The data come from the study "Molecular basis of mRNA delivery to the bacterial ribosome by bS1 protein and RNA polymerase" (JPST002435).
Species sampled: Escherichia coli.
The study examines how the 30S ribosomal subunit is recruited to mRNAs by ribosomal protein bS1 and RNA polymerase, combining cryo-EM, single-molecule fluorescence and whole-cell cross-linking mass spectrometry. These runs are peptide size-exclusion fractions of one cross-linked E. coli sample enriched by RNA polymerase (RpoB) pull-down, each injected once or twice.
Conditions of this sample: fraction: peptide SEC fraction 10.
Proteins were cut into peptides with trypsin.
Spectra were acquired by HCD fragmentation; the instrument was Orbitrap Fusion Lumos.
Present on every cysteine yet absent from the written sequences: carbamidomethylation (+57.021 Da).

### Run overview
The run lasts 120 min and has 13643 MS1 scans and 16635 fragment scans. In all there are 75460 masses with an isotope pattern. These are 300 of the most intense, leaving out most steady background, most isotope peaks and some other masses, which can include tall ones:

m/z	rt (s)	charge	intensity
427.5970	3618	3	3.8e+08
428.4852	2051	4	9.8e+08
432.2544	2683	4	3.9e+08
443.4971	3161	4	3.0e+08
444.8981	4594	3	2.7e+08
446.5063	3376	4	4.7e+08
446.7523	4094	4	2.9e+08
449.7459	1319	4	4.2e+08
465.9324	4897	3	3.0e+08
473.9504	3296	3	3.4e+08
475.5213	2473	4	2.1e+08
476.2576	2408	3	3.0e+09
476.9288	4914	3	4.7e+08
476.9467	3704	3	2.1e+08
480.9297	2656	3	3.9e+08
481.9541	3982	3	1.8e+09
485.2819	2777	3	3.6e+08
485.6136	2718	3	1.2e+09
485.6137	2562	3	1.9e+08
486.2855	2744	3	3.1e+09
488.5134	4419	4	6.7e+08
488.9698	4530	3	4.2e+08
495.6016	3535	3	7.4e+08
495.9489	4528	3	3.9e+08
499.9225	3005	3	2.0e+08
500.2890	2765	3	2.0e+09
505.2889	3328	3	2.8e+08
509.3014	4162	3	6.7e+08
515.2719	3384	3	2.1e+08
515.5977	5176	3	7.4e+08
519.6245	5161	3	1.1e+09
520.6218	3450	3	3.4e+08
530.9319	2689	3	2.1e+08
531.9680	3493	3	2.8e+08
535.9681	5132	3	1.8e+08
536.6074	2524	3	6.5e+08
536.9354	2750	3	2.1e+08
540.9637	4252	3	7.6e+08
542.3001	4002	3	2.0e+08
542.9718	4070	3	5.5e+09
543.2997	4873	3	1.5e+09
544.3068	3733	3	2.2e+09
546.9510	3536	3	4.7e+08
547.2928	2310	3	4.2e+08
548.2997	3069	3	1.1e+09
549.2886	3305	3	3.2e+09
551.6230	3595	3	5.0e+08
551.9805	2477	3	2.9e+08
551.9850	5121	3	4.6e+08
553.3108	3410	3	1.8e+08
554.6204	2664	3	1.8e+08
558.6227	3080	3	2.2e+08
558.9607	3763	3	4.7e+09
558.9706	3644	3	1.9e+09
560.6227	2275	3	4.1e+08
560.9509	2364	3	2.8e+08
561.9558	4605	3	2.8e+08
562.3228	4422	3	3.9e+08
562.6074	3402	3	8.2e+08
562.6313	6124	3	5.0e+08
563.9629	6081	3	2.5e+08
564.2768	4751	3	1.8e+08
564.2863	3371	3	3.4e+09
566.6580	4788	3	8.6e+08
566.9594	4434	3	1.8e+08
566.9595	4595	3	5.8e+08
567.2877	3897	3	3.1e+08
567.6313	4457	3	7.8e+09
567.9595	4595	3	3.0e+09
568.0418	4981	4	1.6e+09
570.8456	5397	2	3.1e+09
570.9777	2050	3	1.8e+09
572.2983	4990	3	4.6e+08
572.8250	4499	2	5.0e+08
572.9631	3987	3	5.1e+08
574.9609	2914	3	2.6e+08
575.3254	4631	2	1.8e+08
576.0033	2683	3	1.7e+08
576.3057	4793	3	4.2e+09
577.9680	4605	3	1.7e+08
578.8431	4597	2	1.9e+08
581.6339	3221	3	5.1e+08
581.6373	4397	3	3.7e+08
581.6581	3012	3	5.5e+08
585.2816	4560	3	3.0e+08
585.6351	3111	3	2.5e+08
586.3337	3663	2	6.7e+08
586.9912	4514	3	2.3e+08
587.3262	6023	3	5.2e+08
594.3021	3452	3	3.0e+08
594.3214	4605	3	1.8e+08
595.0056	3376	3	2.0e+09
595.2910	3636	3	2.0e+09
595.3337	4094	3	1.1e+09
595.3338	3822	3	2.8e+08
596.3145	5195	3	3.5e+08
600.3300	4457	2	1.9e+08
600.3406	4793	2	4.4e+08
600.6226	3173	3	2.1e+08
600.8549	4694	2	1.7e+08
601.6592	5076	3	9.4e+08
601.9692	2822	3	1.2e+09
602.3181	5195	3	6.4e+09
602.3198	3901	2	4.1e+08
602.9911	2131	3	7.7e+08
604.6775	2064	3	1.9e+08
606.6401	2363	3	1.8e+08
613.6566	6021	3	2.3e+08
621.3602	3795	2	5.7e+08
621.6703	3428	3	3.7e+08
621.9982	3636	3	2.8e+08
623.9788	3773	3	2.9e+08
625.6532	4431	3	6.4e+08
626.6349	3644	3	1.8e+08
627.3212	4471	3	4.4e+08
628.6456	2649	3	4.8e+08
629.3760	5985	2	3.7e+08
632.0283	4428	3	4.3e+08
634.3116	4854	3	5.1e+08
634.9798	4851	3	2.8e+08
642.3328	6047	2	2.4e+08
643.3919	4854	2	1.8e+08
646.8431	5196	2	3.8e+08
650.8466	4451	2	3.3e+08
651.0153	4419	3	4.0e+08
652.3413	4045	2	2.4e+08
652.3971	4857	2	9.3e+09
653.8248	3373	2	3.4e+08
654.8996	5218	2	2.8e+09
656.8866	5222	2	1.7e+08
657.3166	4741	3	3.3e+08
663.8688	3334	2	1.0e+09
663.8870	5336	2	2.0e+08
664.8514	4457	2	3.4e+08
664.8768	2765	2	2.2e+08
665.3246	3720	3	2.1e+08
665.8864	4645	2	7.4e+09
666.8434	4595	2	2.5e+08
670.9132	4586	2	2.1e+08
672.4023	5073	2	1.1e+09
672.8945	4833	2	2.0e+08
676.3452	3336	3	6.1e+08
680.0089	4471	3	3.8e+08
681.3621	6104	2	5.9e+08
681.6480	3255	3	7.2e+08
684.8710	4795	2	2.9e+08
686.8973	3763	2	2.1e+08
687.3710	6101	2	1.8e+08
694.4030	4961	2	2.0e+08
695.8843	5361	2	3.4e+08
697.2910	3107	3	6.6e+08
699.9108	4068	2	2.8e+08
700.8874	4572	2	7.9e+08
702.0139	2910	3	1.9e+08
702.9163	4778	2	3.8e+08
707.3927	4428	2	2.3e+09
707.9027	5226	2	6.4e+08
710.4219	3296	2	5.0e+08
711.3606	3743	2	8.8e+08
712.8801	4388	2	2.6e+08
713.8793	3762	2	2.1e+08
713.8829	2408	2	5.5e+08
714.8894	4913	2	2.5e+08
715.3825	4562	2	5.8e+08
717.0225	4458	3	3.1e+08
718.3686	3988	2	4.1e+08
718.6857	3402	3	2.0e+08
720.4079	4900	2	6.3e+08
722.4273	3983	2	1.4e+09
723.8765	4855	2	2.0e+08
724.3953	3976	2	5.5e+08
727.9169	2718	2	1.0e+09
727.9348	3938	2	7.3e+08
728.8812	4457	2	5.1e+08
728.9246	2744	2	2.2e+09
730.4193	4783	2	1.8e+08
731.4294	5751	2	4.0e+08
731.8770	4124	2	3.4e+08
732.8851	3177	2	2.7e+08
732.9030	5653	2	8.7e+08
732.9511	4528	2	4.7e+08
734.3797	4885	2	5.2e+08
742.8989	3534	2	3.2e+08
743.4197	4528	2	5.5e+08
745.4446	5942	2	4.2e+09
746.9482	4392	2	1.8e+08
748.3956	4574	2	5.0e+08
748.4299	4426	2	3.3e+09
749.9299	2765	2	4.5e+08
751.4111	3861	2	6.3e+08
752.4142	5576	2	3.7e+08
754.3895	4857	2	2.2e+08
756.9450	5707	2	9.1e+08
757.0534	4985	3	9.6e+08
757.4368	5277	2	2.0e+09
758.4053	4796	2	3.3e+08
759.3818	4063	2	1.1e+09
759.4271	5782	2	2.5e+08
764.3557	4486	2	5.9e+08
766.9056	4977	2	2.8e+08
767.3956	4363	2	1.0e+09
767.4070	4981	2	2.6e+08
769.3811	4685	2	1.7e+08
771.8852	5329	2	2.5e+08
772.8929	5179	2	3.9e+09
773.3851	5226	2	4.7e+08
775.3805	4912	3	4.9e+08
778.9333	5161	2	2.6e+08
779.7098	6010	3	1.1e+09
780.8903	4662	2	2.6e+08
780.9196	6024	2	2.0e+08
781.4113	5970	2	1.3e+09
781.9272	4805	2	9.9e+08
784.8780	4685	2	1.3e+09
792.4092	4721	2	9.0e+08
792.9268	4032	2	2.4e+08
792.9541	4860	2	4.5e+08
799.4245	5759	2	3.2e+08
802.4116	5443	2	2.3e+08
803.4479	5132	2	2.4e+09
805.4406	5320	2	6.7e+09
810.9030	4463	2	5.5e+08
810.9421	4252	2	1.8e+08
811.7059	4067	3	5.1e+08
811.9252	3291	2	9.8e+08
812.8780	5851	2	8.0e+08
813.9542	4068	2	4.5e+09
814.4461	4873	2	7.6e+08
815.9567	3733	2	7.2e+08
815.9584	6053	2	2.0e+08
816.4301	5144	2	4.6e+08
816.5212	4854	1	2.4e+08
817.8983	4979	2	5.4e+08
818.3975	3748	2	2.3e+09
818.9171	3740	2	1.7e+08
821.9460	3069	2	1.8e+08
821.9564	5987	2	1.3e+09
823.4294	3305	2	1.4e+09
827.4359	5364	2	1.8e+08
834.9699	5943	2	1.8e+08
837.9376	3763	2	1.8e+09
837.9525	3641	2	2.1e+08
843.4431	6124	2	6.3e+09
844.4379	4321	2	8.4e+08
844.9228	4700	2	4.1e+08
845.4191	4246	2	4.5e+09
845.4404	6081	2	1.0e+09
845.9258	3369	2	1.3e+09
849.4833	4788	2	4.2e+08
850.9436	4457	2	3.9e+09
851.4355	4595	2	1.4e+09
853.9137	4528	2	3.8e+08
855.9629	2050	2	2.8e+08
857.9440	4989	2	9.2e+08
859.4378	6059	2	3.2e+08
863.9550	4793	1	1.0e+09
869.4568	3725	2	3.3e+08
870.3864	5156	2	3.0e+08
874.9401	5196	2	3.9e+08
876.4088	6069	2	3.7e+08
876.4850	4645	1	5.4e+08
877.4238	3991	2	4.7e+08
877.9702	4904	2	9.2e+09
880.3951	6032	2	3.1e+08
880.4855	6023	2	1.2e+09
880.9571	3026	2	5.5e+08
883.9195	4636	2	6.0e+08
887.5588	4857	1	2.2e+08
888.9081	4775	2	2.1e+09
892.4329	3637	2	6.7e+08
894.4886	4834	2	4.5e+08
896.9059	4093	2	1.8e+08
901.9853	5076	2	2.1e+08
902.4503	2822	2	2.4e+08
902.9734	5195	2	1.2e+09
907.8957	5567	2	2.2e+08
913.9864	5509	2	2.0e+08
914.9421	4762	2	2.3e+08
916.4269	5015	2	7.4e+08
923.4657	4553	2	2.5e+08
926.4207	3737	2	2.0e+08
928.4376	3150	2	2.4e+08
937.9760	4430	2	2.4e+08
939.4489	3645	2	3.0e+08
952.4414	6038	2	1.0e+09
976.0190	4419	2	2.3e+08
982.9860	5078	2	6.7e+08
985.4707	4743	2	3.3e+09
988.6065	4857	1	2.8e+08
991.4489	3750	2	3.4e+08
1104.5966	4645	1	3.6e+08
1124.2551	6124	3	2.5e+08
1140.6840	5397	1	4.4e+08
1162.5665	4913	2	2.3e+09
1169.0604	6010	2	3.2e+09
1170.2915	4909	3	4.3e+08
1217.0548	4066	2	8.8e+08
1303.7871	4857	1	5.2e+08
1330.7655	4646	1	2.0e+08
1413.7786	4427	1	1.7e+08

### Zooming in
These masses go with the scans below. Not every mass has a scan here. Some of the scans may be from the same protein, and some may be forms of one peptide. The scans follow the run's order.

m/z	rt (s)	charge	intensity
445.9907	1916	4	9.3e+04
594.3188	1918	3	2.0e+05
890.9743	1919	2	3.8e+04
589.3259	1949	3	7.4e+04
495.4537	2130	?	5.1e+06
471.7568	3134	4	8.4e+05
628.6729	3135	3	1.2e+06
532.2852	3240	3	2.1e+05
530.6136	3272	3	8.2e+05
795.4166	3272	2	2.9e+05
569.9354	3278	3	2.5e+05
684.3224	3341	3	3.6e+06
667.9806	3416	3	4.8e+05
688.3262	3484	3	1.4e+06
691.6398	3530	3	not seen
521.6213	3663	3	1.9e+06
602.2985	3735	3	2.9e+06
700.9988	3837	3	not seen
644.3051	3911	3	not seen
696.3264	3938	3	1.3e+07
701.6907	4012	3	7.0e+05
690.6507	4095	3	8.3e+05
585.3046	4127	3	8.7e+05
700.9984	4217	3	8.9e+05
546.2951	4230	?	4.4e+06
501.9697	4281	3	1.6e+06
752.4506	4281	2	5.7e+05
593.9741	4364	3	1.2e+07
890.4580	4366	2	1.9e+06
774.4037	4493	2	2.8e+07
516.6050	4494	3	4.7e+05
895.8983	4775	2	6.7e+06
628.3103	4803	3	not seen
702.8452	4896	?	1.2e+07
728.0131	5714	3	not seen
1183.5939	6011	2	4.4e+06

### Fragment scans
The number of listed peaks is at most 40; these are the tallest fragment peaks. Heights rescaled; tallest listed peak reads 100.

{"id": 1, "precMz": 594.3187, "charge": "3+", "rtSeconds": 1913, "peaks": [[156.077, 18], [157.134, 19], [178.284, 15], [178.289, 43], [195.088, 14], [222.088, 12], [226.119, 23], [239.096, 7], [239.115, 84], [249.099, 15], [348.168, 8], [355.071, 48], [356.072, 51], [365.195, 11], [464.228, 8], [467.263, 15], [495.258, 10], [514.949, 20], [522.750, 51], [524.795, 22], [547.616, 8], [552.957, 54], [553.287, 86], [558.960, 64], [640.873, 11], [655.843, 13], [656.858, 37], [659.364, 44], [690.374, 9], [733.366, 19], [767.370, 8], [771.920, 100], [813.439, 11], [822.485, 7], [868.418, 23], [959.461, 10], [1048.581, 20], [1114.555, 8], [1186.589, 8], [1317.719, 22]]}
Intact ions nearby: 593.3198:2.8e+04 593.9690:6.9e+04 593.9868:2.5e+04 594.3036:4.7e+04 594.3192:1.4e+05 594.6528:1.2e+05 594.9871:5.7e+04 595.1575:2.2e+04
Assigned peaks: y_1 = 156.08, y_4 = 467.26, y_7 = 822.49, y_9 = 1048.58, y_9(2+) = 524.80, y_12 = 1317.72, y_12(2+) = 659.36, y_14(2+) = 771.92, y_14(3+) = 514.95, b_2 = 239.12, b_4 = 464.23, b_7 = 733.37, b_9 = 959.46, b_11 = 1186.59, b_15(2+) = 813.44, int. PQPTA = 495.26
Peptide call: THPQPTAPEVQKPTLH (confidence 0.90)

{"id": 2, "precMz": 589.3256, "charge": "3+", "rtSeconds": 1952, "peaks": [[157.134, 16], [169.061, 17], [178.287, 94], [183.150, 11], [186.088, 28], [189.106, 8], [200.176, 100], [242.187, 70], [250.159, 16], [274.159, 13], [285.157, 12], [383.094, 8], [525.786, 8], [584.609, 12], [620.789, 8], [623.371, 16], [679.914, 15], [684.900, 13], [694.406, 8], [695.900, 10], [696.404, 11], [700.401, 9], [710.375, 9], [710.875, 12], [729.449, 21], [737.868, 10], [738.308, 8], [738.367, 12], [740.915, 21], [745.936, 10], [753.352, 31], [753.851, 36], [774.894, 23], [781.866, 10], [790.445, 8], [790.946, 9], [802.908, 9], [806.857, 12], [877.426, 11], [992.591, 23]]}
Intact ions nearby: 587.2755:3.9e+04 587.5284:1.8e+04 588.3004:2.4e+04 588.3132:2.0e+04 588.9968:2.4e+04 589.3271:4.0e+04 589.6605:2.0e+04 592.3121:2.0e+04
Assigned peaks: none
Peptide call: none found

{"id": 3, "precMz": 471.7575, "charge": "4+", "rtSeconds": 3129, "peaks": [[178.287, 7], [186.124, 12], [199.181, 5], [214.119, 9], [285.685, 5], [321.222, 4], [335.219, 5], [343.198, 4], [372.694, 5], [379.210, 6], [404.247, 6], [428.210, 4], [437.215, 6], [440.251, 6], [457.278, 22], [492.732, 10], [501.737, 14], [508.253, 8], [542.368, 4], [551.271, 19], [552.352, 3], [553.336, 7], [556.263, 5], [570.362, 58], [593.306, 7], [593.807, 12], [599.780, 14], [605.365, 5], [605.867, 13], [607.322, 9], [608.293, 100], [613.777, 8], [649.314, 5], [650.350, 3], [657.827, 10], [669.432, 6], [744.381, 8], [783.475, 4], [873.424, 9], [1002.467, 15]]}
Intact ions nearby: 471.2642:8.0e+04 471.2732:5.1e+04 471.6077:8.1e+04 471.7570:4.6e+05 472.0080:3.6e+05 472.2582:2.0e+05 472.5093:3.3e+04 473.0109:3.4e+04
Assigned peaks: y_3 = 379.21, y_4 = 508.25, y_5 = 607.32, y_6 = 744.38, y_6(2+) = 372.69, y_7 = 873.42, y_7(2+) = 437.22, y_8 = 1002.47, y_8(2+) = 501.74, y_9(2+) = 551.27, y_10(2+) = 608.29, y_11(2+) = 657.83, b_4 = 457.28, b_5 = 570.36, b_5(2+) = 285.69, b_6 = 669.43, b_6(2+) = 335.22, b_7 = 783.48, y_7-18(2+) = 428.21, y_8-18(2+) = 492.73, y_10-17(2+) = 599.78, y_11-17(2+) = 649.31, b_4-17 = 440.25, b_5-18 = 552.35, b_5-17 = 553.34, a_5 = 542.37, int. VN-28 = 186.12, int. VN = 214.12, int. TQL = 343.20
Peptide call: KVTQLVNVEEHVEGFR (confidence 0.99)

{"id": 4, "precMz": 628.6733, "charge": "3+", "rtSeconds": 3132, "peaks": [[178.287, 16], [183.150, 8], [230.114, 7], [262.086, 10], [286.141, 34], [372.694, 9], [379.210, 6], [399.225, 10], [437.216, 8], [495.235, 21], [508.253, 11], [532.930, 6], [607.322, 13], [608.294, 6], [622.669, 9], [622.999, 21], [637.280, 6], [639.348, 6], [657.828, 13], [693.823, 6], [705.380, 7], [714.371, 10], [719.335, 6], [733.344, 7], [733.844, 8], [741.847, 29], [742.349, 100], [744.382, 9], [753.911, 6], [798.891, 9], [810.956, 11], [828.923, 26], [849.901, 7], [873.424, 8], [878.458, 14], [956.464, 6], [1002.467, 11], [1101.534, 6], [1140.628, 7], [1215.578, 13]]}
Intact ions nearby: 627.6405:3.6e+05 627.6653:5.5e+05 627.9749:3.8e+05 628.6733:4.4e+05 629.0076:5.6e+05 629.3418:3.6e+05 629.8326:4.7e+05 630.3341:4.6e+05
Same neutral mass as scan 3, at another charge and at about the same time. Shared peaks include that scan's y_5, y_6, y_6(2+), y_7, y_7(2+), y_8, y_10(2+) and y_11(2+).
Assigned peaks: y_3 = 379.21, y_4 = 508.25, y_5 = 607.32, y_6 = 744.38, y_6(2+) = 372.69, y_7 = 873.42, y_7(2+) = 437.22, y_8 = 1002.47, y_9 = 1101.53, y_10 = 1215.58, y_10(2+) = 608.29, y_11(2+) = 657.83, y_12(2+) = 714.37, y_14(2+) = 828.92, y_15(2+) = 878.46, b_10 = 1140.63, b_11(2+) = 639.35, p-18(3+) = 622.67, p-17(3+) = 623.00, int. VEG = 286.14
Peptide call: KVTQLVNVEEHVEGFR (confidence 0.99)

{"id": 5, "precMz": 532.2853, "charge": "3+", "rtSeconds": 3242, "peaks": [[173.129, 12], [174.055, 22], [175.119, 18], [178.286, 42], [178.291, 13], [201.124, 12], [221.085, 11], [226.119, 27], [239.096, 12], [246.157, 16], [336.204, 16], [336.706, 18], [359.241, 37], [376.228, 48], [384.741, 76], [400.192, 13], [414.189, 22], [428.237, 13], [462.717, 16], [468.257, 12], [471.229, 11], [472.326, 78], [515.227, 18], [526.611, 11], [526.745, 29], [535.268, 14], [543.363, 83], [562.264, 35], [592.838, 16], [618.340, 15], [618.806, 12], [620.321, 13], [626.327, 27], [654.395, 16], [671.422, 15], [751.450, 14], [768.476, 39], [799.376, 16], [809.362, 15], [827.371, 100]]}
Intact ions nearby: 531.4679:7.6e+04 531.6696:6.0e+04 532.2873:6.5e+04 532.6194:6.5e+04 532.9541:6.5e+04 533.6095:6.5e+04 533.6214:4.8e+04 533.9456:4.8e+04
Assigned peaks: y_1 = 175.12, y_2 = 246.16, y_3 = 359.24, y_4 = 472.33, y_5 = 543.36, y_6 = 671.42, y_7 = 768.48, y_7(2+) = 384.74, b_7 = 827.37, b_7(2+) = 414.19, b_8(2+) = 462.72, b_9(2+) = 526.75, b_10(2+) = 562.26, b_11(2+) = 618.81, y_6-17 = 654.40, y_7-17 = 751.45, y_7-17(2+) = 376.23, b_7-18 = 809.36, a_7 = 799.38, p-17(3+) = 526.61, int. PQ = 226.12, int. VVH = 336.20, int. W[Dioxidation]PQA = 515.23
Peptide call: GVVHDTW[Dioxidation]PQALIAR (confidence 0.80)

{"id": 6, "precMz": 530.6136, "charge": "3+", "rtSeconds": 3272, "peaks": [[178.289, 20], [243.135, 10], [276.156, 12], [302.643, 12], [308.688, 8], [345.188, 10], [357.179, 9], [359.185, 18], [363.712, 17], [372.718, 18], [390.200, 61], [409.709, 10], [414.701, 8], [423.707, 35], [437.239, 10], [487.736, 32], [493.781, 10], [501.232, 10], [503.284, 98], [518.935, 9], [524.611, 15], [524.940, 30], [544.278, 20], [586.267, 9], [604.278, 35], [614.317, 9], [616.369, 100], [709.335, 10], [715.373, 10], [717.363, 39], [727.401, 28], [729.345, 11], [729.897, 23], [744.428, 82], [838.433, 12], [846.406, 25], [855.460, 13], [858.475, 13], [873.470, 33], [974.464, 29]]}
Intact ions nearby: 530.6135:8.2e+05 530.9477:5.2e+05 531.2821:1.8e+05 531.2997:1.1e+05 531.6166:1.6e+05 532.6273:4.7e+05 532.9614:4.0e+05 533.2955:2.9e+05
Assigned peaks: y_2 = 276.16, y_3 = 390.20, y_4 = 503.28, y_5 = 616.37, y_5(2+) = 308.69, y_6 = 744.43, y_6(2+) = 372.72, y_7 = 873.47, y_7(2+) = 437.24, y_8(2+) = 493.78, y_12(2+) = 729.90, b_5 = 604.28, b_5(2+) = 302.64, b_6 = 717.36, b_6(2+) = 359.19, b_7 = 846.41, b_7(2+) = 423.71, b_8 = 974.46, b_8(2+) = 487.74, b_9(2+) = 544.28, y_6-17 = 727.40, y_6-18(2+) = 363.71, y_7-18 = 855.46, b_5-18 = 586.27, b_7-18(2+) = 414.70, p-18(3+) = 524.61, p-17(3+) = 524.94, int. EL = 243.14, int. INE = 357.18
Peptide call: MKNTELEQLINEK (confidence 0.99)

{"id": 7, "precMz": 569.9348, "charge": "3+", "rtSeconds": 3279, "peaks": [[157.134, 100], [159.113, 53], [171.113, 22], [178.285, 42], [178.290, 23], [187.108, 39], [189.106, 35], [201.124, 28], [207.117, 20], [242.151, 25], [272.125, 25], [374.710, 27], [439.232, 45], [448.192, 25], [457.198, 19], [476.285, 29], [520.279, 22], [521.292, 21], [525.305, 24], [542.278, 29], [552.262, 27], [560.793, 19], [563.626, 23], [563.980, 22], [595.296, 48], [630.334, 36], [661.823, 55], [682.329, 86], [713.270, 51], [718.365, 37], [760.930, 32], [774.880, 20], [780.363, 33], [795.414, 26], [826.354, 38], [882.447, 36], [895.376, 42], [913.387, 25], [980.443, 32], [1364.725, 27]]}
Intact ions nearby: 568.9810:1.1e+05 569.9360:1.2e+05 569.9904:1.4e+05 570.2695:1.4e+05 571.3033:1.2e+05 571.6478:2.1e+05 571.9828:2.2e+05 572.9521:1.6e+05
Assigned peaks: y_5 = 595.30, y_6 = 682.33, y_7 = 795.41, y_8 = 882.45, b_6 = 713.27, b_7 = 826.35, b_8 = 913.39, b_8(2+) = 457.20, b_8-18 = 895.38, b_8-18(2+) = 448.19
Peptide call: HCQETGLSLSGLM[Oxidation]MK (confidence 0.50); HCQETGLSLSGLMM[Oxidation]K (confidence 0.40)
These differ only in where the modification sits.

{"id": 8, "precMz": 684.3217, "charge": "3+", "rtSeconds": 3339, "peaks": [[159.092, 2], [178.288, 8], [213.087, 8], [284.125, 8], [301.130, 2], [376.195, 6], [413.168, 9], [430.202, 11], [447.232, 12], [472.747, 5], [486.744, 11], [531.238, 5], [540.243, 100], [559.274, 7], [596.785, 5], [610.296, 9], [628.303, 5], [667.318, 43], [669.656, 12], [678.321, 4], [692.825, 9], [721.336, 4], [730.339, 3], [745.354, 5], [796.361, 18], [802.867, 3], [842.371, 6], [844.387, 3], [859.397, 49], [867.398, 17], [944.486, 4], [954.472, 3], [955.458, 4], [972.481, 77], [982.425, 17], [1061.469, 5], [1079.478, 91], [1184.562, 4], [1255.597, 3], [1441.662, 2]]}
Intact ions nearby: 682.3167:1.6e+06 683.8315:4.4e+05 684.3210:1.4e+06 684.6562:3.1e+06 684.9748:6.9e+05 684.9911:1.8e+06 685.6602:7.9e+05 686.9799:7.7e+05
Assigned peaks: y_3 = 376.20, y_4 = 447.23, y_5 = 610.30, y_6 = 667.32, y_7 = 796.36, y_8 = 867.40, y_9 = 982.43, y_10 = 1079.48, y_10(2+) = 540.24, y_11(2+) = 596.79, b_5 = 559.27, b_6 = 745.35, b_7 = 859.40, b_7(2+) = 430.20, b_8 = 972.48, b_8(2+) = 486.74, b_10 = 1184.56, b_11 = 1255.60, b_11(2+) = 628.30, b_12(2+) = 692.83, b_13 = 1441.66, b_13(2+) = 721.34, b_14(2+) = 802.87, y_10-18 = 1061.47, y_10-18(2+) = 531.24, b_7-17 = 842.37, b_8-18 = 954.47, b_8-17 = 955.46, a_8 = 944.49, p-18(3+) = 678.32, int. PD = 213.09, int. PDA = 284.13, int. WN = 301.13, int. PDAE = 413.17, imm. W = 159.09
Peptide call: KTAEEWNIPDAEGYANSR (confidence 0.99)

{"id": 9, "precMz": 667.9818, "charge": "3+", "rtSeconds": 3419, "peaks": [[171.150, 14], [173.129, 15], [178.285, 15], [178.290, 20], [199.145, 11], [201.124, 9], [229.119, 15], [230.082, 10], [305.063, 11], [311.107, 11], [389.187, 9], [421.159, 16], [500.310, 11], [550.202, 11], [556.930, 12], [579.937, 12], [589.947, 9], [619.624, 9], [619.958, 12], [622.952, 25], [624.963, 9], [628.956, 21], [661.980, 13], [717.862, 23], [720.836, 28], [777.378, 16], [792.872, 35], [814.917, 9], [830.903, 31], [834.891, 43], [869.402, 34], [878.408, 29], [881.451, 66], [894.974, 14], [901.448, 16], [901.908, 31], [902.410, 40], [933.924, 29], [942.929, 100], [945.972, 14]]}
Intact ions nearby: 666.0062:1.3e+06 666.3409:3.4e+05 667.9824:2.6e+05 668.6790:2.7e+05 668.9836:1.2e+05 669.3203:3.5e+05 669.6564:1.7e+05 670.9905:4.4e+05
Assigned peaks: b_2 = 311.11, b_12(2+) = 720.84, b_13(2+) = 777.38, b_14(2+) = 834.89, b_15(2+) = 878.41, b_16(2+) = 942.93, y_2-18 = 229.12, b_15-18(2+) = 869.40, b_16-18(2+) = 933.92, p-18(3+) = 661.98
Peptide call: YM[Oxidation]VETIAHHQVDIDSEV (confidence 0.90)

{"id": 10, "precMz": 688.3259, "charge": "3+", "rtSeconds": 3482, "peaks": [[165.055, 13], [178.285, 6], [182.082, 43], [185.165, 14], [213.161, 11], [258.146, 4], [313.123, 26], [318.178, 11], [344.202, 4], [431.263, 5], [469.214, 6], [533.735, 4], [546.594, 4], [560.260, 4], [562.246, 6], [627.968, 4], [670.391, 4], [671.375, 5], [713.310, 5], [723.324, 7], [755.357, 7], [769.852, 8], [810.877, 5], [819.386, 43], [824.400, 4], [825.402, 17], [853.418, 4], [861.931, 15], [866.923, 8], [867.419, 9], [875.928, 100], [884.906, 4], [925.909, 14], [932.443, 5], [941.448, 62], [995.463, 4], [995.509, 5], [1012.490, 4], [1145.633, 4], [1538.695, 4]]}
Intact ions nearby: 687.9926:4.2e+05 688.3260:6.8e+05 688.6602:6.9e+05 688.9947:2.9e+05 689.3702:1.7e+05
Assigned peaks: y_1 = 182.08, y_2 = 313.12, y_16(2+) = 925.91, b_2 = 213.16, b_3 = 344.20, b_7 = 824.40, b_9 = 995.46, b_14(2+) = 755.36, b_15(2+) = 819.39, b_16(2+) = 875.93, b_17(2+) = 941.45, b_15-17(2+) = 810.88, b_16-18(2+) = 866.92, b_16-17(2+) = 867.42, b_17-18(2+) = 932.44, a_2 = 185.17
Peptide call: VIMVDHEGNKVDGDQIMY (confidence 0.90)

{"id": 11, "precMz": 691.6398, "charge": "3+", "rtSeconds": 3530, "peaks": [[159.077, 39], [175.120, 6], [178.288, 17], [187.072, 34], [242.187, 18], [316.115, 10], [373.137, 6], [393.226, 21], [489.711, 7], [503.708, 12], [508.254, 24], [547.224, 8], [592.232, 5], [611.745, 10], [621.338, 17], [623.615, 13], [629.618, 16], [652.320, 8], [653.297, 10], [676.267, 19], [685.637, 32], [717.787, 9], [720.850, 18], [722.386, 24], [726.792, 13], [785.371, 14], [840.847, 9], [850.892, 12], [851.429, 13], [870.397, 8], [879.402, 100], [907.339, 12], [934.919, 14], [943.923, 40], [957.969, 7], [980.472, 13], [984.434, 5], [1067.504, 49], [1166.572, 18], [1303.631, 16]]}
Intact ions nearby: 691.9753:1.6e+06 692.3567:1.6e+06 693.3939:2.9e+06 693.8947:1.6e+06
Assigned peaks: y_1 = 175.12, y_3 = 393.23, y_4 = 508.25, y_5 = 621.34, y_6 = 722.39, y_7 = 851.43, y_8 = 980.47, y_9 = 1067.50, y_10 = 1166.57, y_11 = 1303.63, y_11(2+) = 652.32, y_12(2+) = 720.85, y_13(2+) = 785.37, y_14(2+) = 850.89, y_15(2+) = 879.40, y_16(2+) = 943.92, y_16(3+) = 629.62, y_17(3+) = 653.30, b_2 = 187.07, b_3 = 316.12, b_4 = 373.14, b_8 = 907.34, b_9(2+) = 503.71, b_10(2+) = 547.22, b_11(2+) = 611.75, b_12(2+) = 676.27, b_13(2+) = 726.79, b_15(2+) = 840.85, y_15-18(2+) = 870.40, y_16-18(2+) = 934.92, b_13-18(2+) = 717.79, a_2 = 159.08, p-18(3+) = 685.64
Peptide call: DAEGMEHHVSEETLDAFR (confidence 0.99)

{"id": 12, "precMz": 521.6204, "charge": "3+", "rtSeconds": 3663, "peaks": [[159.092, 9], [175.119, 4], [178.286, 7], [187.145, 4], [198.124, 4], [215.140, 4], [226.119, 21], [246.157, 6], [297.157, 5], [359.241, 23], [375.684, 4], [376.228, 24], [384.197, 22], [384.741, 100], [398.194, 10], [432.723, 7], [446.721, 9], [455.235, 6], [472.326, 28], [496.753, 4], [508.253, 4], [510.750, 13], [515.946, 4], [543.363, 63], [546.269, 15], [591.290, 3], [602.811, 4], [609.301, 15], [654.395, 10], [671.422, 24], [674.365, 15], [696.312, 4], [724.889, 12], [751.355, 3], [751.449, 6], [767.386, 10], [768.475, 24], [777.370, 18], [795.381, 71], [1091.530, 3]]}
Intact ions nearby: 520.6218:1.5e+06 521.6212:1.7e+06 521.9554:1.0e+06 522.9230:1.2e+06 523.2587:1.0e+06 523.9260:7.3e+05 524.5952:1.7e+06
Assigned peaks: y_1 = 175.12, y_2 = 246.16, y_3 = 359.24, y_4 = 472.33, y_5 = 543.36, y_6 = 671.42, y_7 = 768.48, y_7(2+) = 384.74, b_5 = 508.25, b_6 = 609.30, b_7 = 795.38, b_7(2+) = 398.19, b_8(2+) = 446.72, b_9(2+) = 510.75, b_10 = 1091.53, b_10(2+) = 546.27, b_11(2+) = 602.81, y_6-17 = 654.40, y_7-17 = 751.45, y_7-17(2+) = 376.23, b_6-18 = 591.29, b_7-18 = 777.37, a_7 = 767.39, p-17(3+) = 515.95, int. PQ-28 = 198.12, int. PQ = 226.12, int. PQA = 297.16, imm. W = 159.09
Peptide call: GVVHDTWPQALIAR (confidence 0.99)

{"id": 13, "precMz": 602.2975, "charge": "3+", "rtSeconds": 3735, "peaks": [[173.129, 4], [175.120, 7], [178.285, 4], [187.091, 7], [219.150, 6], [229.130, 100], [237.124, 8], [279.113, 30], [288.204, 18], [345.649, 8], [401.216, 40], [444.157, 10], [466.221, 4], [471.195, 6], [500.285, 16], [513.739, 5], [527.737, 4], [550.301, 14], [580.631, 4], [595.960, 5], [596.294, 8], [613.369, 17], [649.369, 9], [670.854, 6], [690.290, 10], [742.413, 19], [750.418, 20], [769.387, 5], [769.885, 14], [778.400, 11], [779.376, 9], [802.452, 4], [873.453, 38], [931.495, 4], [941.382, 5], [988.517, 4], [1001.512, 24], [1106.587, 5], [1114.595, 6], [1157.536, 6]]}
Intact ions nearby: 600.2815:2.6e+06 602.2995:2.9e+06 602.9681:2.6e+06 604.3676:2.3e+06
Assigned peaks: none
Peptide call: no reliable match
Seems to contain ions of: TM[Oxidation]NTPHGDAITVFDLR (3+, m/z 601.96): y_1 = 175.12, y_2 = 288.20, y_4 = 550.30, y_5 = 649.37, y_6 = 750.42, b_9 = 941.38, y_10 = 1106.59

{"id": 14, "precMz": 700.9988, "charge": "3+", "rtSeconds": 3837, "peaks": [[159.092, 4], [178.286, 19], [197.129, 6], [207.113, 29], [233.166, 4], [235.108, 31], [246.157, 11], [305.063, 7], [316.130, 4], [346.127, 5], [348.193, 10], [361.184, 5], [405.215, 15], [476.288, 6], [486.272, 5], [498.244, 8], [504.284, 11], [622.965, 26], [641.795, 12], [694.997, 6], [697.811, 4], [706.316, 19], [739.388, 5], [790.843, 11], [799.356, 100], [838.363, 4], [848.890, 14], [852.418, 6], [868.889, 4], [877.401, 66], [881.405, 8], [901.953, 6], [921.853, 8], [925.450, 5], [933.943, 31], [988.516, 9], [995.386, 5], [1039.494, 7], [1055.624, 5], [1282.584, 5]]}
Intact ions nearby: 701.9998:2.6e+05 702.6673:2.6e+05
Assigned peaks: y_2 = 246.16, y_3 = 361.18, y_4 = 498.24, y_6 = 739.39, y_8 = 925.45, y_9 = 1039.49, y_11 = 1282.58, y_11(2+) = 641.80, y_12(2+) = 706.32, y_13(2+) = 799.36, y_14(2+) = 848.89, y_15(2+) = 877.40, y_16(2+) = 933.94, y_16(3+) = 622.97, b_2 = 235.11, b_3 = 348.19, b_4 = 405.22, b_5 = 504.28, y_13-17(2+) = 790.84, y_15-17(2+) = 868.89, b_5-18 = 486.27, a_2 = 207.11, a_5 = 476.29, p-18(3+) = 695.00, int. WE = 316.13, imm. W = 159.09
Peptide call: SFLGVWENENGEQIHDGR[Methyl] (confidence 0.65); SFLGVWENENGEQIHD[Methyl]GR (confidence 0.20)
These differ only in where the modification sits.

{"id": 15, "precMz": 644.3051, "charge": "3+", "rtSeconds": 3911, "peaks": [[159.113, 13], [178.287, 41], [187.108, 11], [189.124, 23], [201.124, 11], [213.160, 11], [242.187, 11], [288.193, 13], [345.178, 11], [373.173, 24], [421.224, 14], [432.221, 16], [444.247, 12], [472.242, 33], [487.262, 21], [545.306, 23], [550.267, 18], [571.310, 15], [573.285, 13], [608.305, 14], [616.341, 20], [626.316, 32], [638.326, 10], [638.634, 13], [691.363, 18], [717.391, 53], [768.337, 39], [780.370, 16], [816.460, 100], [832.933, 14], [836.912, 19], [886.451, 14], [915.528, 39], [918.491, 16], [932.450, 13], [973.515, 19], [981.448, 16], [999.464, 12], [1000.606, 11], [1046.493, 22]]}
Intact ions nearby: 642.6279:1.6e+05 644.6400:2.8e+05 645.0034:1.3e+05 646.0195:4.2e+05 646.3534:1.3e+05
Assigned peaks: y_3 = 421.22, y_4 = 550.27, y_5 = 768.34, y_7 = 981.45, y_12(2+) = 780.37, y_13(2+) = 836.91, b_8-18 = 932.45, b_9-18 = 1046.49, b_10-18(2+) = 573.29, p-17(3+) = 638.63
Peptide call: EELEQHLANVW[Dioxidation]EVM[Oxidation]R (confidence 0.40)

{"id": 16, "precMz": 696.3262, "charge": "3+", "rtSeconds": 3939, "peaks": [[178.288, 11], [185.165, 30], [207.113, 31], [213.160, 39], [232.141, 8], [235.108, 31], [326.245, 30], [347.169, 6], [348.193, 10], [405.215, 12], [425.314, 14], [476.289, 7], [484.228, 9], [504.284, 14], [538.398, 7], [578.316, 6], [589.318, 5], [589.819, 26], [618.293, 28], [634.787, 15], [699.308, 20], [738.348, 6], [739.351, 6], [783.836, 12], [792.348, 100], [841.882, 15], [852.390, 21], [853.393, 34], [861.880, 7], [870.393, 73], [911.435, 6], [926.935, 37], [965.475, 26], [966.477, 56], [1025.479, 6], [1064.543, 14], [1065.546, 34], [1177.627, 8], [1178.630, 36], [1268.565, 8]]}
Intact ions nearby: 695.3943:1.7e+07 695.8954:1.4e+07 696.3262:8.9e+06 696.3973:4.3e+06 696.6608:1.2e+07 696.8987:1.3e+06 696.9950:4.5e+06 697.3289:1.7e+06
Assigned peaks: y_2 = 232.14, y_3 = 347.17, y_4 = 484.23, y_8 = 911.44, y_9 = 1025.48, y_11 = 1268.57, y_11(2+) = 634.79, y_12(2+) = 699.31, y_13(2+) = 792.35, y_14(2+) = 841.88, y_15(2+) = 870.39, y_16(2+) = 926.94, y_16(3+) = 618.29, b_2 = 235.11, b_3 = 348.19, b_4 = 405.22, b_5 = 504.28, y_13-17(2+) = 783.84, a_2 = 207.11, a_5 = 476.29
Peptide call: SFLGVWENENGEQIHDGR (confidence 0.99)

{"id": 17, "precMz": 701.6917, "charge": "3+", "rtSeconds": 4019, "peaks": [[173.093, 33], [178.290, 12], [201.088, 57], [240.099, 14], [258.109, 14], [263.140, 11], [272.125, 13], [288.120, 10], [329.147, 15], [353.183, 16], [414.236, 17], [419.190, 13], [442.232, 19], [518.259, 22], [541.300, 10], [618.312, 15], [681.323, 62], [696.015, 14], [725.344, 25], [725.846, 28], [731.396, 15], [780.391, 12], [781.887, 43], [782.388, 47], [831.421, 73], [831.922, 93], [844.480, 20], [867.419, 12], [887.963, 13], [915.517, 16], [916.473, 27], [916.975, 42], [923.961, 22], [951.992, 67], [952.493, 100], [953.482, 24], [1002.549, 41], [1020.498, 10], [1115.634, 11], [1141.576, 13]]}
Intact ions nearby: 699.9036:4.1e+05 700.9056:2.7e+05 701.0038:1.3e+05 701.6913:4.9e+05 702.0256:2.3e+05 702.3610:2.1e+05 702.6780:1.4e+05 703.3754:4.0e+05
Assigned peaks: y_8 = 953.48, y_13(2+) = 725.34, y_14(2+) = 781.89, y_15(2+) = 831.42, y_16(2+) = 887.96, y_17(2+) = 916.47, y_18(2+) = 951.99, b_2 = 201.09, b_3 = 272.13, b_4 = 329.15, b_5 = 442.23, b_6 = 541.30, y_4-17 = 414.24, a_2 = 173.09, p-17(3+) = 696.02, int. EAG-18 = 240.10, int. EAG = 258.11, y_13(2+) M+1 = 725.85, y_14(2+) M+1 = 782.39, y_15(2+) M+1 = 831.92, y_17(2+) M+1 = 916.98, y_18(2+) M+1 = 952.49
Peptide call: AEAGIVISASHNPFYDNGIK (confidence 0.90)

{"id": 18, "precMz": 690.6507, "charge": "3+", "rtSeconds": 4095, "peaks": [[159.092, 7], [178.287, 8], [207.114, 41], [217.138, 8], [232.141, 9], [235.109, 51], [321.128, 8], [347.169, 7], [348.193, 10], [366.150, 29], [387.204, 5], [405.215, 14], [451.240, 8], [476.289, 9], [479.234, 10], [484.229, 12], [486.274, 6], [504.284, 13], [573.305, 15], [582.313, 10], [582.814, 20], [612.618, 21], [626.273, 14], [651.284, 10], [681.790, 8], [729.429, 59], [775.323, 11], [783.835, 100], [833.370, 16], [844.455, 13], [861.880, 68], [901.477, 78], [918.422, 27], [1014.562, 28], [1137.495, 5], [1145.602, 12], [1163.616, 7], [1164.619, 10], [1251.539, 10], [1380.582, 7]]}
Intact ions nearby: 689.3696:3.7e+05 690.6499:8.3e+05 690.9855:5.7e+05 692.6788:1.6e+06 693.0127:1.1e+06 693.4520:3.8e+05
Assigned peaks: y_2 = 232.14, y_3 = 347.17, y_4 = 484.23, y_10 = 1137.50, y_11 = 1251.54, y_11(2+) = 626.27, y_12 = 1380.58, y_13(2+) = 783.84, y_14(2+) = 833.37, y_15(2+) = 861.88, y_16(2+) = 918.42, y_16(3+) = 612.62, b_2 = 235.11, b_3 = 348.19, b_4 = 405.22, b_5 = 504.28, y_12-18(2+) = 681.79, y_13-17(2+) = 775.32, b_4-18 = 387.20, b_5-18 = 486.27, a_2 = 207.11, a_5 = 476.29, imm. W = 159.09
Peptide call: SFLGVWENEN[Ammonia-loss]GEQIHDGR (confidence 0.40); SFLGVWEN[Ammonia-loss]ENGEQIHDGR (confidence 0.20); SFLGVWENENGEQ[Ammonia-loss]IHDGR (confidence 0.10)
These differ only in where the modification sits.

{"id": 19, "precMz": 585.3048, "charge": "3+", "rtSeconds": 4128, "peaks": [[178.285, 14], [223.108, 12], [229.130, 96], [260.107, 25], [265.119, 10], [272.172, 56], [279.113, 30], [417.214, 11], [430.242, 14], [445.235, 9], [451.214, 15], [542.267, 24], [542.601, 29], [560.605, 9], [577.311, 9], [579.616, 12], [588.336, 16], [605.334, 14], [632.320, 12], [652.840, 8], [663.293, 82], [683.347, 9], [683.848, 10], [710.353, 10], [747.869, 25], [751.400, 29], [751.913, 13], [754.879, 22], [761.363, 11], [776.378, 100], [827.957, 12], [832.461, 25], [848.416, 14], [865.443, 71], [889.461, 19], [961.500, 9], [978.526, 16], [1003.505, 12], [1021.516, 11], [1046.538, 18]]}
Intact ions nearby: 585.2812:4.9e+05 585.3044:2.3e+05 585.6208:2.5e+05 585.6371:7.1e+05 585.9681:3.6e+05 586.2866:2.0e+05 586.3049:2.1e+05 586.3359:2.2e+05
Assigned peaks: y_5 = 588.34, y_6 = 751.40, y_7 = 865.44, y_8 = 978.53, b_3 = 451.21, b_5 = 663.29, b_6 = 776.38, b_7 = 889.46, b_7(2+) = 445.24, b_8 = 1003.51, y_7-17 = 848.42, y_8-17 = 961.50
Peptide call: RMYPDILNYDQVVK (confidence 0.90)

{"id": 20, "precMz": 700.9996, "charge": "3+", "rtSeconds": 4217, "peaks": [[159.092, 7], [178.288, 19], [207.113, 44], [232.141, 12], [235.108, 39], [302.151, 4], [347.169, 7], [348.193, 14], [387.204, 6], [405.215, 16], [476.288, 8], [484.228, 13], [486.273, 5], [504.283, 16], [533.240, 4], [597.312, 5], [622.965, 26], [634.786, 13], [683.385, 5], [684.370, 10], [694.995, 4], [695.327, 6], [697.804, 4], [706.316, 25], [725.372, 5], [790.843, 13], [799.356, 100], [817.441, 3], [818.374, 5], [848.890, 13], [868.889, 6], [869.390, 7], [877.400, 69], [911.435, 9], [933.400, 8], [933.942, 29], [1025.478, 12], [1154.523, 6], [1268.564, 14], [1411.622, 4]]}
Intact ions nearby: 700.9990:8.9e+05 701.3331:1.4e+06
Relative to scan 16, this peptide measures about 14.02 Da heavier. The peaks in common include that scan's b_5, y_2, y_3, y_4, y_8, y_9, y_11 and y_11(2+). Moved by the same mass, divided by the ion's charge: scan 16's y_12(2+) to 706.32, y_13(2+) to 799.36, y_14(2+) to 848.89, y_15(2+) to 877.40, y_16(2+) to 933.94.
Assigned peaks: y_2 = 232.14, y_3 = 347.17, y_4 = 484.23, y_5 = 597.31, y_6 = 725.37, y_8 = 911.44, y_9 = 1025.48, y_10 = 1154.52, y_11 = 1268.56, y_11(2+) = 634.79, y_12 = 1411.62, y_12(2+) = 706.32, y_13(2+) = 799.36, y_14(2+) = 848.89, y_15(2+) = 877.40, y_16(2+) = 933.94, y_16(3+) = 622.97, b_2 = 235.11, b_3 = 348.19, b_4 = 405.22, b_5 = 504.28, y_12-17(2+) = 697.80, y_13-17(2+) = 790.84, b_4-18 = 387.20, b_5-18 = 486.27, a_2 = 207.11, a_5 = 476.29, p-18(3+) = 695.00, p-17(3+) = 695.33, imm. W = 159.09
Peptide call: SFLGVWE[Methyl]NENGEQIHDGR (confidence 0.90)

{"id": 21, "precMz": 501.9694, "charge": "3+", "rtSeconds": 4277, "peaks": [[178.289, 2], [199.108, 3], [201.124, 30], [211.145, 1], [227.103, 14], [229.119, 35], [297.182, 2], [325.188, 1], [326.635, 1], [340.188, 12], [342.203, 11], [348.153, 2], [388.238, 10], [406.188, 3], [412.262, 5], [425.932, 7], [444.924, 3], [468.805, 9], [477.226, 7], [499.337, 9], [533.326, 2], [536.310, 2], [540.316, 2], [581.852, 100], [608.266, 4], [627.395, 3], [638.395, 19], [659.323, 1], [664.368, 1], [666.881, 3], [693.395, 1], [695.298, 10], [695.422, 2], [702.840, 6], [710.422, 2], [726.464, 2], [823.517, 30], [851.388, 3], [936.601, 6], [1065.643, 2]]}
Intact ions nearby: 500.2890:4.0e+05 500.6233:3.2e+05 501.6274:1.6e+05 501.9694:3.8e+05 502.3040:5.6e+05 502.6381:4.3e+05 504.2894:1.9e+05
Assigned peaks: y_4 = 499.34, y_5 = 627.40, y_6 = 726.46, y_7 = 823.52, y_7(2+) = 412.26, y_8 = 936.60, y_8(2+) = 468.81, y_9 = 1065.64, y_9(2+) = 533.33, y_10(2+) = 581.85, y_10(3+) = 388.24, y_11(2+) = 638.40, y_11(3+) = 425.93, b_2 = 229.12, b_3 = 342.20, a_2 = 201.12, int. PE-28 = 199.11, int. LP = 211.15, int. PE = 227.10, int. PVQ = 325.19, int. LPE = 340.19, int. PELPV = 536.31, int. PELPVQ = 664.37
Peptide call: DLLPELPVQPVRK (confidence 0.99)

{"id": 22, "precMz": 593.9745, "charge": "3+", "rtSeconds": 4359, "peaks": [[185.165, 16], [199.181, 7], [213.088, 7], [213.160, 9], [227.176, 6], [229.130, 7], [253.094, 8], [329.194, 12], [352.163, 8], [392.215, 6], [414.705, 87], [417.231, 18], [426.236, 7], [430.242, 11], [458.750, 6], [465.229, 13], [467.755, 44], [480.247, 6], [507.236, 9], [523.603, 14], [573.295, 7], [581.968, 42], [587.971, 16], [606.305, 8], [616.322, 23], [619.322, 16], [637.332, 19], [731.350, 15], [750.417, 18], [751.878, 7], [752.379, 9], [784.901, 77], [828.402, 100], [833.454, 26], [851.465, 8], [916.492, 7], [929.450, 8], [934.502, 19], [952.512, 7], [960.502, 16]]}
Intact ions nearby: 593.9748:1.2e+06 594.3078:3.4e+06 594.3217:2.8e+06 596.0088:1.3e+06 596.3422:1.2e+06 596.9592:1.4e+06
Assigned peaks: y_3 = 329.19, y_4 = 430.24, y_5 = 616.32, y_6 = 731.35, y_7 = 828.40, y_7(2+) = 414.71, y_8 = 929.45, y_8(2+) = 465.23, b_2 = 253.09, b_3 = 352.16, b_6 = 637.33, b_7 = 750.42, b_8 = 851.47, b_8(2+) = 426.24, b_9 = 952.51, y_9-17(2+) = 507.24, b_6-18 = 619.32, b_8-18 = 833.45, b_8-18(2+) = 417.23, b_9-18 = 934.50, b_9-18(2+) = 467.76, p-18(3+) = 587.97, int. VL-28 = 185.17, int. PD = 213.09, int. VL = 213.16
Peptide call: DHVLTALTTPDWTPGR (confidence 0.99)

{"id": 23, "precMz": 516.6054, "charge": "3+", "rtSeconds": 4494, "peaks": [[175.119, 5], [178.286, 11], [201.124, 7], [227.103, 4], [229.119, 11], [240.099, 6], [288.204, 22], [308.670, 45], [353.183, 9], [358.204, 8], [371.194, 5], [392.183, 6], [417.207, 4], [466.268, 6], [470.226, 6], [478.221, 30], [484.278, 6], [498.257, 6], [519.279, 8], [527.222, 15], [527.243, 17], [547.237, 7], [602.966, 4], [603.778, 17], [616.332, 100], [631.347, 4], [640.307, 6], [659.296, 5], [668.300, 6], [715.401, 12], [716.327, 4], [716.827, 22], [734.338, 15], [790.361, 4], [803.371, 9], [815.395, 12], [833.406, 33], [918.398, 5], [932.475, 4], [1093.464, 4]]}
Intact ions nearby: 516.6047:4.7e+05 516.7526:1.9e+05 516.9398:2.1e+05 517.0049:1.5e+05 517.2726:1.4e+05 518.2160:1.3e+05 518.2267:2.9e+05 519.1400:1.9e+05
Assigned peaks: y_5 = 519.28, y_6 = 616.33, y_6(2+) = 308.67, y_7 = 715.40, y_7(2+) = 358.20, b_2 = 229.12, b_7 = 734.34, b_8 = 833.41, b_9 = 932.48, b_7-18 = 716.33, b_8-18 = 815.40, a_2 = 201.12, int. PGVTD = 470.23
Peptide call: LDTAEFGVVPGVTDK (confidence 0.90)

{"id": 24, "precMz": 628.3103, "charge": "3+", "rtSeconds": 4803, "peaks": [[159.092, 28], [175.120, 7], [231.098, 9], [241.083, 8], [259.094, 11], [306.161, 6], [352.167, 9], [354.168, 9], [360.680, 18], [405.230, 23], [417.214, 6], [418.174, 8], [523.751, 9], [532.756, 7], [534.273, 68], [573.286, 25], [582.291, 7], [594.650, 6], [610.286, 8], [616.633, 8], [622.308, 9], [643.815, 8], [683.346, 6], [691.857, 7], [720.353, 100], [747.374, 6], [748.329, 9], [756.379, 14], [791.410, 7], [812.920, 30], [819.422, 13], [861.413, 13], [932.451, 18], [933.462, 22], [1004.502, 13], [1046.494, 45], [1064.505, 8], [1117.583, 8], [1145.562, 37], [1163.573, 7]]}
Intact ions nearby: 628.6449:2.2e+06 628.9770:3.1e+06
Assigned peaks: y_1 = 175.12, y_2 = 306.16, y_3 = 405.23, y_4 = 534.27, y_5 = 720.35, y_5(2+) = 360.68, y_6 = 819.42, y_7 = 933.46, y_8 = 1004.50, y_9 = 1117.58, y_11(2+) = 691.86, y_12(2+) = 756.38, y_13(2+) = 812.92, b_2 = 259.09, b_9 = 1064.51, b_9(2+) = 532.76, b_10 = 1163.57, b_10(2+) = 582.29, y_5-17(2+) = 352.17, y_11-17(2+) = 683.35, y_12-18(2+) = 747.37, b_2-18 = 241.08, b_3-18 = 354.17, b_6-18 = 748.33, b_7-18 = 861.41, b_8-18 = 932.45, b_9-18 = 1046.49, b_9-18(2+) = 523.75, b_10-18 = 1145.56, b_10-18(2+) = 573.29, a_2 = 231.10, p-18(3+) = 622.31, imm. W = 159.09
Peptide call: EELEQHLANVWEVMR (confidence 0.99)

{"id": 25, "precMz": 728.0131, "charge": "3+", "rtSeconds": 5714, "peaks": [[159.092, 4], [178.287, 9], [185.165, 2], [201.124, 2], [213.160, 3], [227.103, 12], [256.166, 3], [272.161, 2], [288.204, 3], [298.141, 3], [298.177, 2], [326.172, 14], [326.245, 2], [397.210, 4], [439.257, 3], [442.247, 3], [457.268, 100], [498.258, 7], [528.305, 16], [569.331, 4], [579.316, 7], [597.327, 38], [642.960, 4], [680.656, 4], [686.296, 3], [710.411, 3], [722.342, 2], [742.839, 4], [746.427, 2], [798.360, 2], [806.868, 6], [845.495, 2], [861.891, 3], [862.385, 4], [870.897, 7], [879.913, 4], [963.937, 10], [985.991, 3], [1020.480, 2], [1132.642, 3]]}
Assigned peaks: y_10(2+) = 686.30, y_11(2+) = 742.84, y_12(2+) = 806.87, y_13(2+) = 870.90, y_14(2+) = 963.94, y_14(3+) = 642.96, y_15(2+) = 1020.48, y_15(3+) = 680.66, b_3 = 256.17, b_4 = 442.25, y_12-17(2+) = 798.36, y_13-18(2+) = 861.89, y_13-17(2+) = 862.39, p-17(3+) = 722.34, imm. W = 159.09
Peptide call: AALWQQICTYEHDFFPR (confidence 0.90)

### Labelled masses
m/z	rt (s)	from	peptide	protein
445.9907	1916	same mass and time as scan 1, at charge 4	THPQPTAPEVQKPTLH	ygfB
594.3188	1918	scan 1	THPQPTAPEVQKPTLH	ygfB
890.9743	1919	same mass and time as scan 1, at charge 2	THPQPTAPEVQKPTLH	ygfB
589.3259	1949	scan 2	unlabelled	-
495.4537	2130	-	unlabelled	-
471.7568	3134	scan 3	KVTQLVNVEEHVEGFR	mntR
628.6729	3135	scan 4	KVTQLVNVEEHVEGFR	mntR
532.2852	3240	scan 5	GVVHDTW[Dioxidation]PQALIAR (uncertain)	gatA, if the peptide is right
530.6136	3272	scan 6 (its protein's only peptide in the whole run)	MKNTELEQLINEK	ybgI (rests on one peptide)
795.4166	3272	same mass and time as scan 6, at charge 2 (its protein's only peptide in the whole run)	MKNTELEQLINEK	ybgI (rests on one peptide)
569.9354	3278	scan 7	HCQETGLSLSGLM[Oxidation]MK (site uncertain)	sdaB
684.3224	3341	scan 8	KTAEEWNIPDAEGYANSR	nrdD
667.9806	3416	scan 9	YM[Oxidation]VETIAHHQVDIDSEV	gamW
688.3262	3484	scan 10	VIMVDHEGNKVDGDQIMY	glmM
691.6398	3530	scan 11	DAEGMEHHVSEETLDAFR	mntR
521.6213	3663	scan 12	GVVHDTWPQALIAR	gatA
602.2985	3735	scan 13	unlabelled	-
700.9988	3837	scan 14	SFLGVWENENGEQIHDGR[Methyl] (site uncertain)	nrdD
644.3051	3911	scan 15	EELEQHLANVW[Dioxidation]EVM[Oxidation]R (only a guess)	sdaB, if the peptide is right
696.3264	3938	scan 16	SFLGVWENENGEQIHDGR	nrdD
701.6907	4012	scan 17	AEAGIVISASHNPFYDNGIK	glmM
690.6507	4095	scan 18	SFLGVWENEN[Ammonia-loss]GEQIHDGR (only a guess)	nrdD, if the peptide is right
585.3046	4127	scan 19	RMYPDILNYDQVVK	nrdD
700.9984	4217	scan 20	SFLGVWE[Methyl]NENGEQIHDGR	nrdD
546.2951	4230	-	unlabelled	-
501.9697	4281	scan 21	DLLPELPVQPVRK	solA
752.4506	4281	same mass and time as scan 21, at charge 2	DLLPELPVQPVRK	solA
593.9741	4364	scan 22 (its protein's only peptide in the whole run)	DHVLTALTTPDWTPGR	rimJ (rests on one peptide)
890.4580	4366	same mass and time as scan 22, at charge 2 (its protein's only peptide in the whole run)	DHVLTALTTPDWTPGR	rimJ (rests on one peptide)
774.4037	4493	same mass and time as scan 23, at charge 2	LDTAEFGVVPGVTDK	nrdD
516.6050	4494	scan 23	LDTAEFGVVPGVTDK	nrdD
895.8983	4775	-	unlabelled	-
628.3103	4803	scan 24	EELEQHLANVWEVMR	sdaB
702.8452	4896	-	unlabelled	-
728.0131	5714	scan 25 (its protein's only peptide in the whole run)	AALWQQICTYEHDFFPR	holD (rests on one peptide)
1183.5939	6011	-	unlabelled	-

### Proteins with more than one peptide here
- Scans 3, 4 and 11: 2 peptides of Transcriptional regulator MntR (mntR, P0A9F1). These scans cover residues 12-27 and 129-146 of its 155 residues.
- Scans 7 and 24: 2 peptides of L-serine dehydratase 2 (sdaB, P30744). These scans cover residues 180-194 and 203-217 of its 455 residues. Scan 15 may belong here too.
- Scans 8, 14, 16, 19, 20 and 23: 4 peptides of Anaerobic ribonucleoside-triphosphate reductase (nrdD, P28903). These scans cover residues 245-262, 360-373, 386-403 and 556-570 of its 712 residues. Scan 18 may belong here too.
- Scans 10 and 17: 2 peptides of Phosphoglucosamine mutase (glmM, Q8X9L2). These scans cover residues 93-112 and 247-264 of its 445 residues.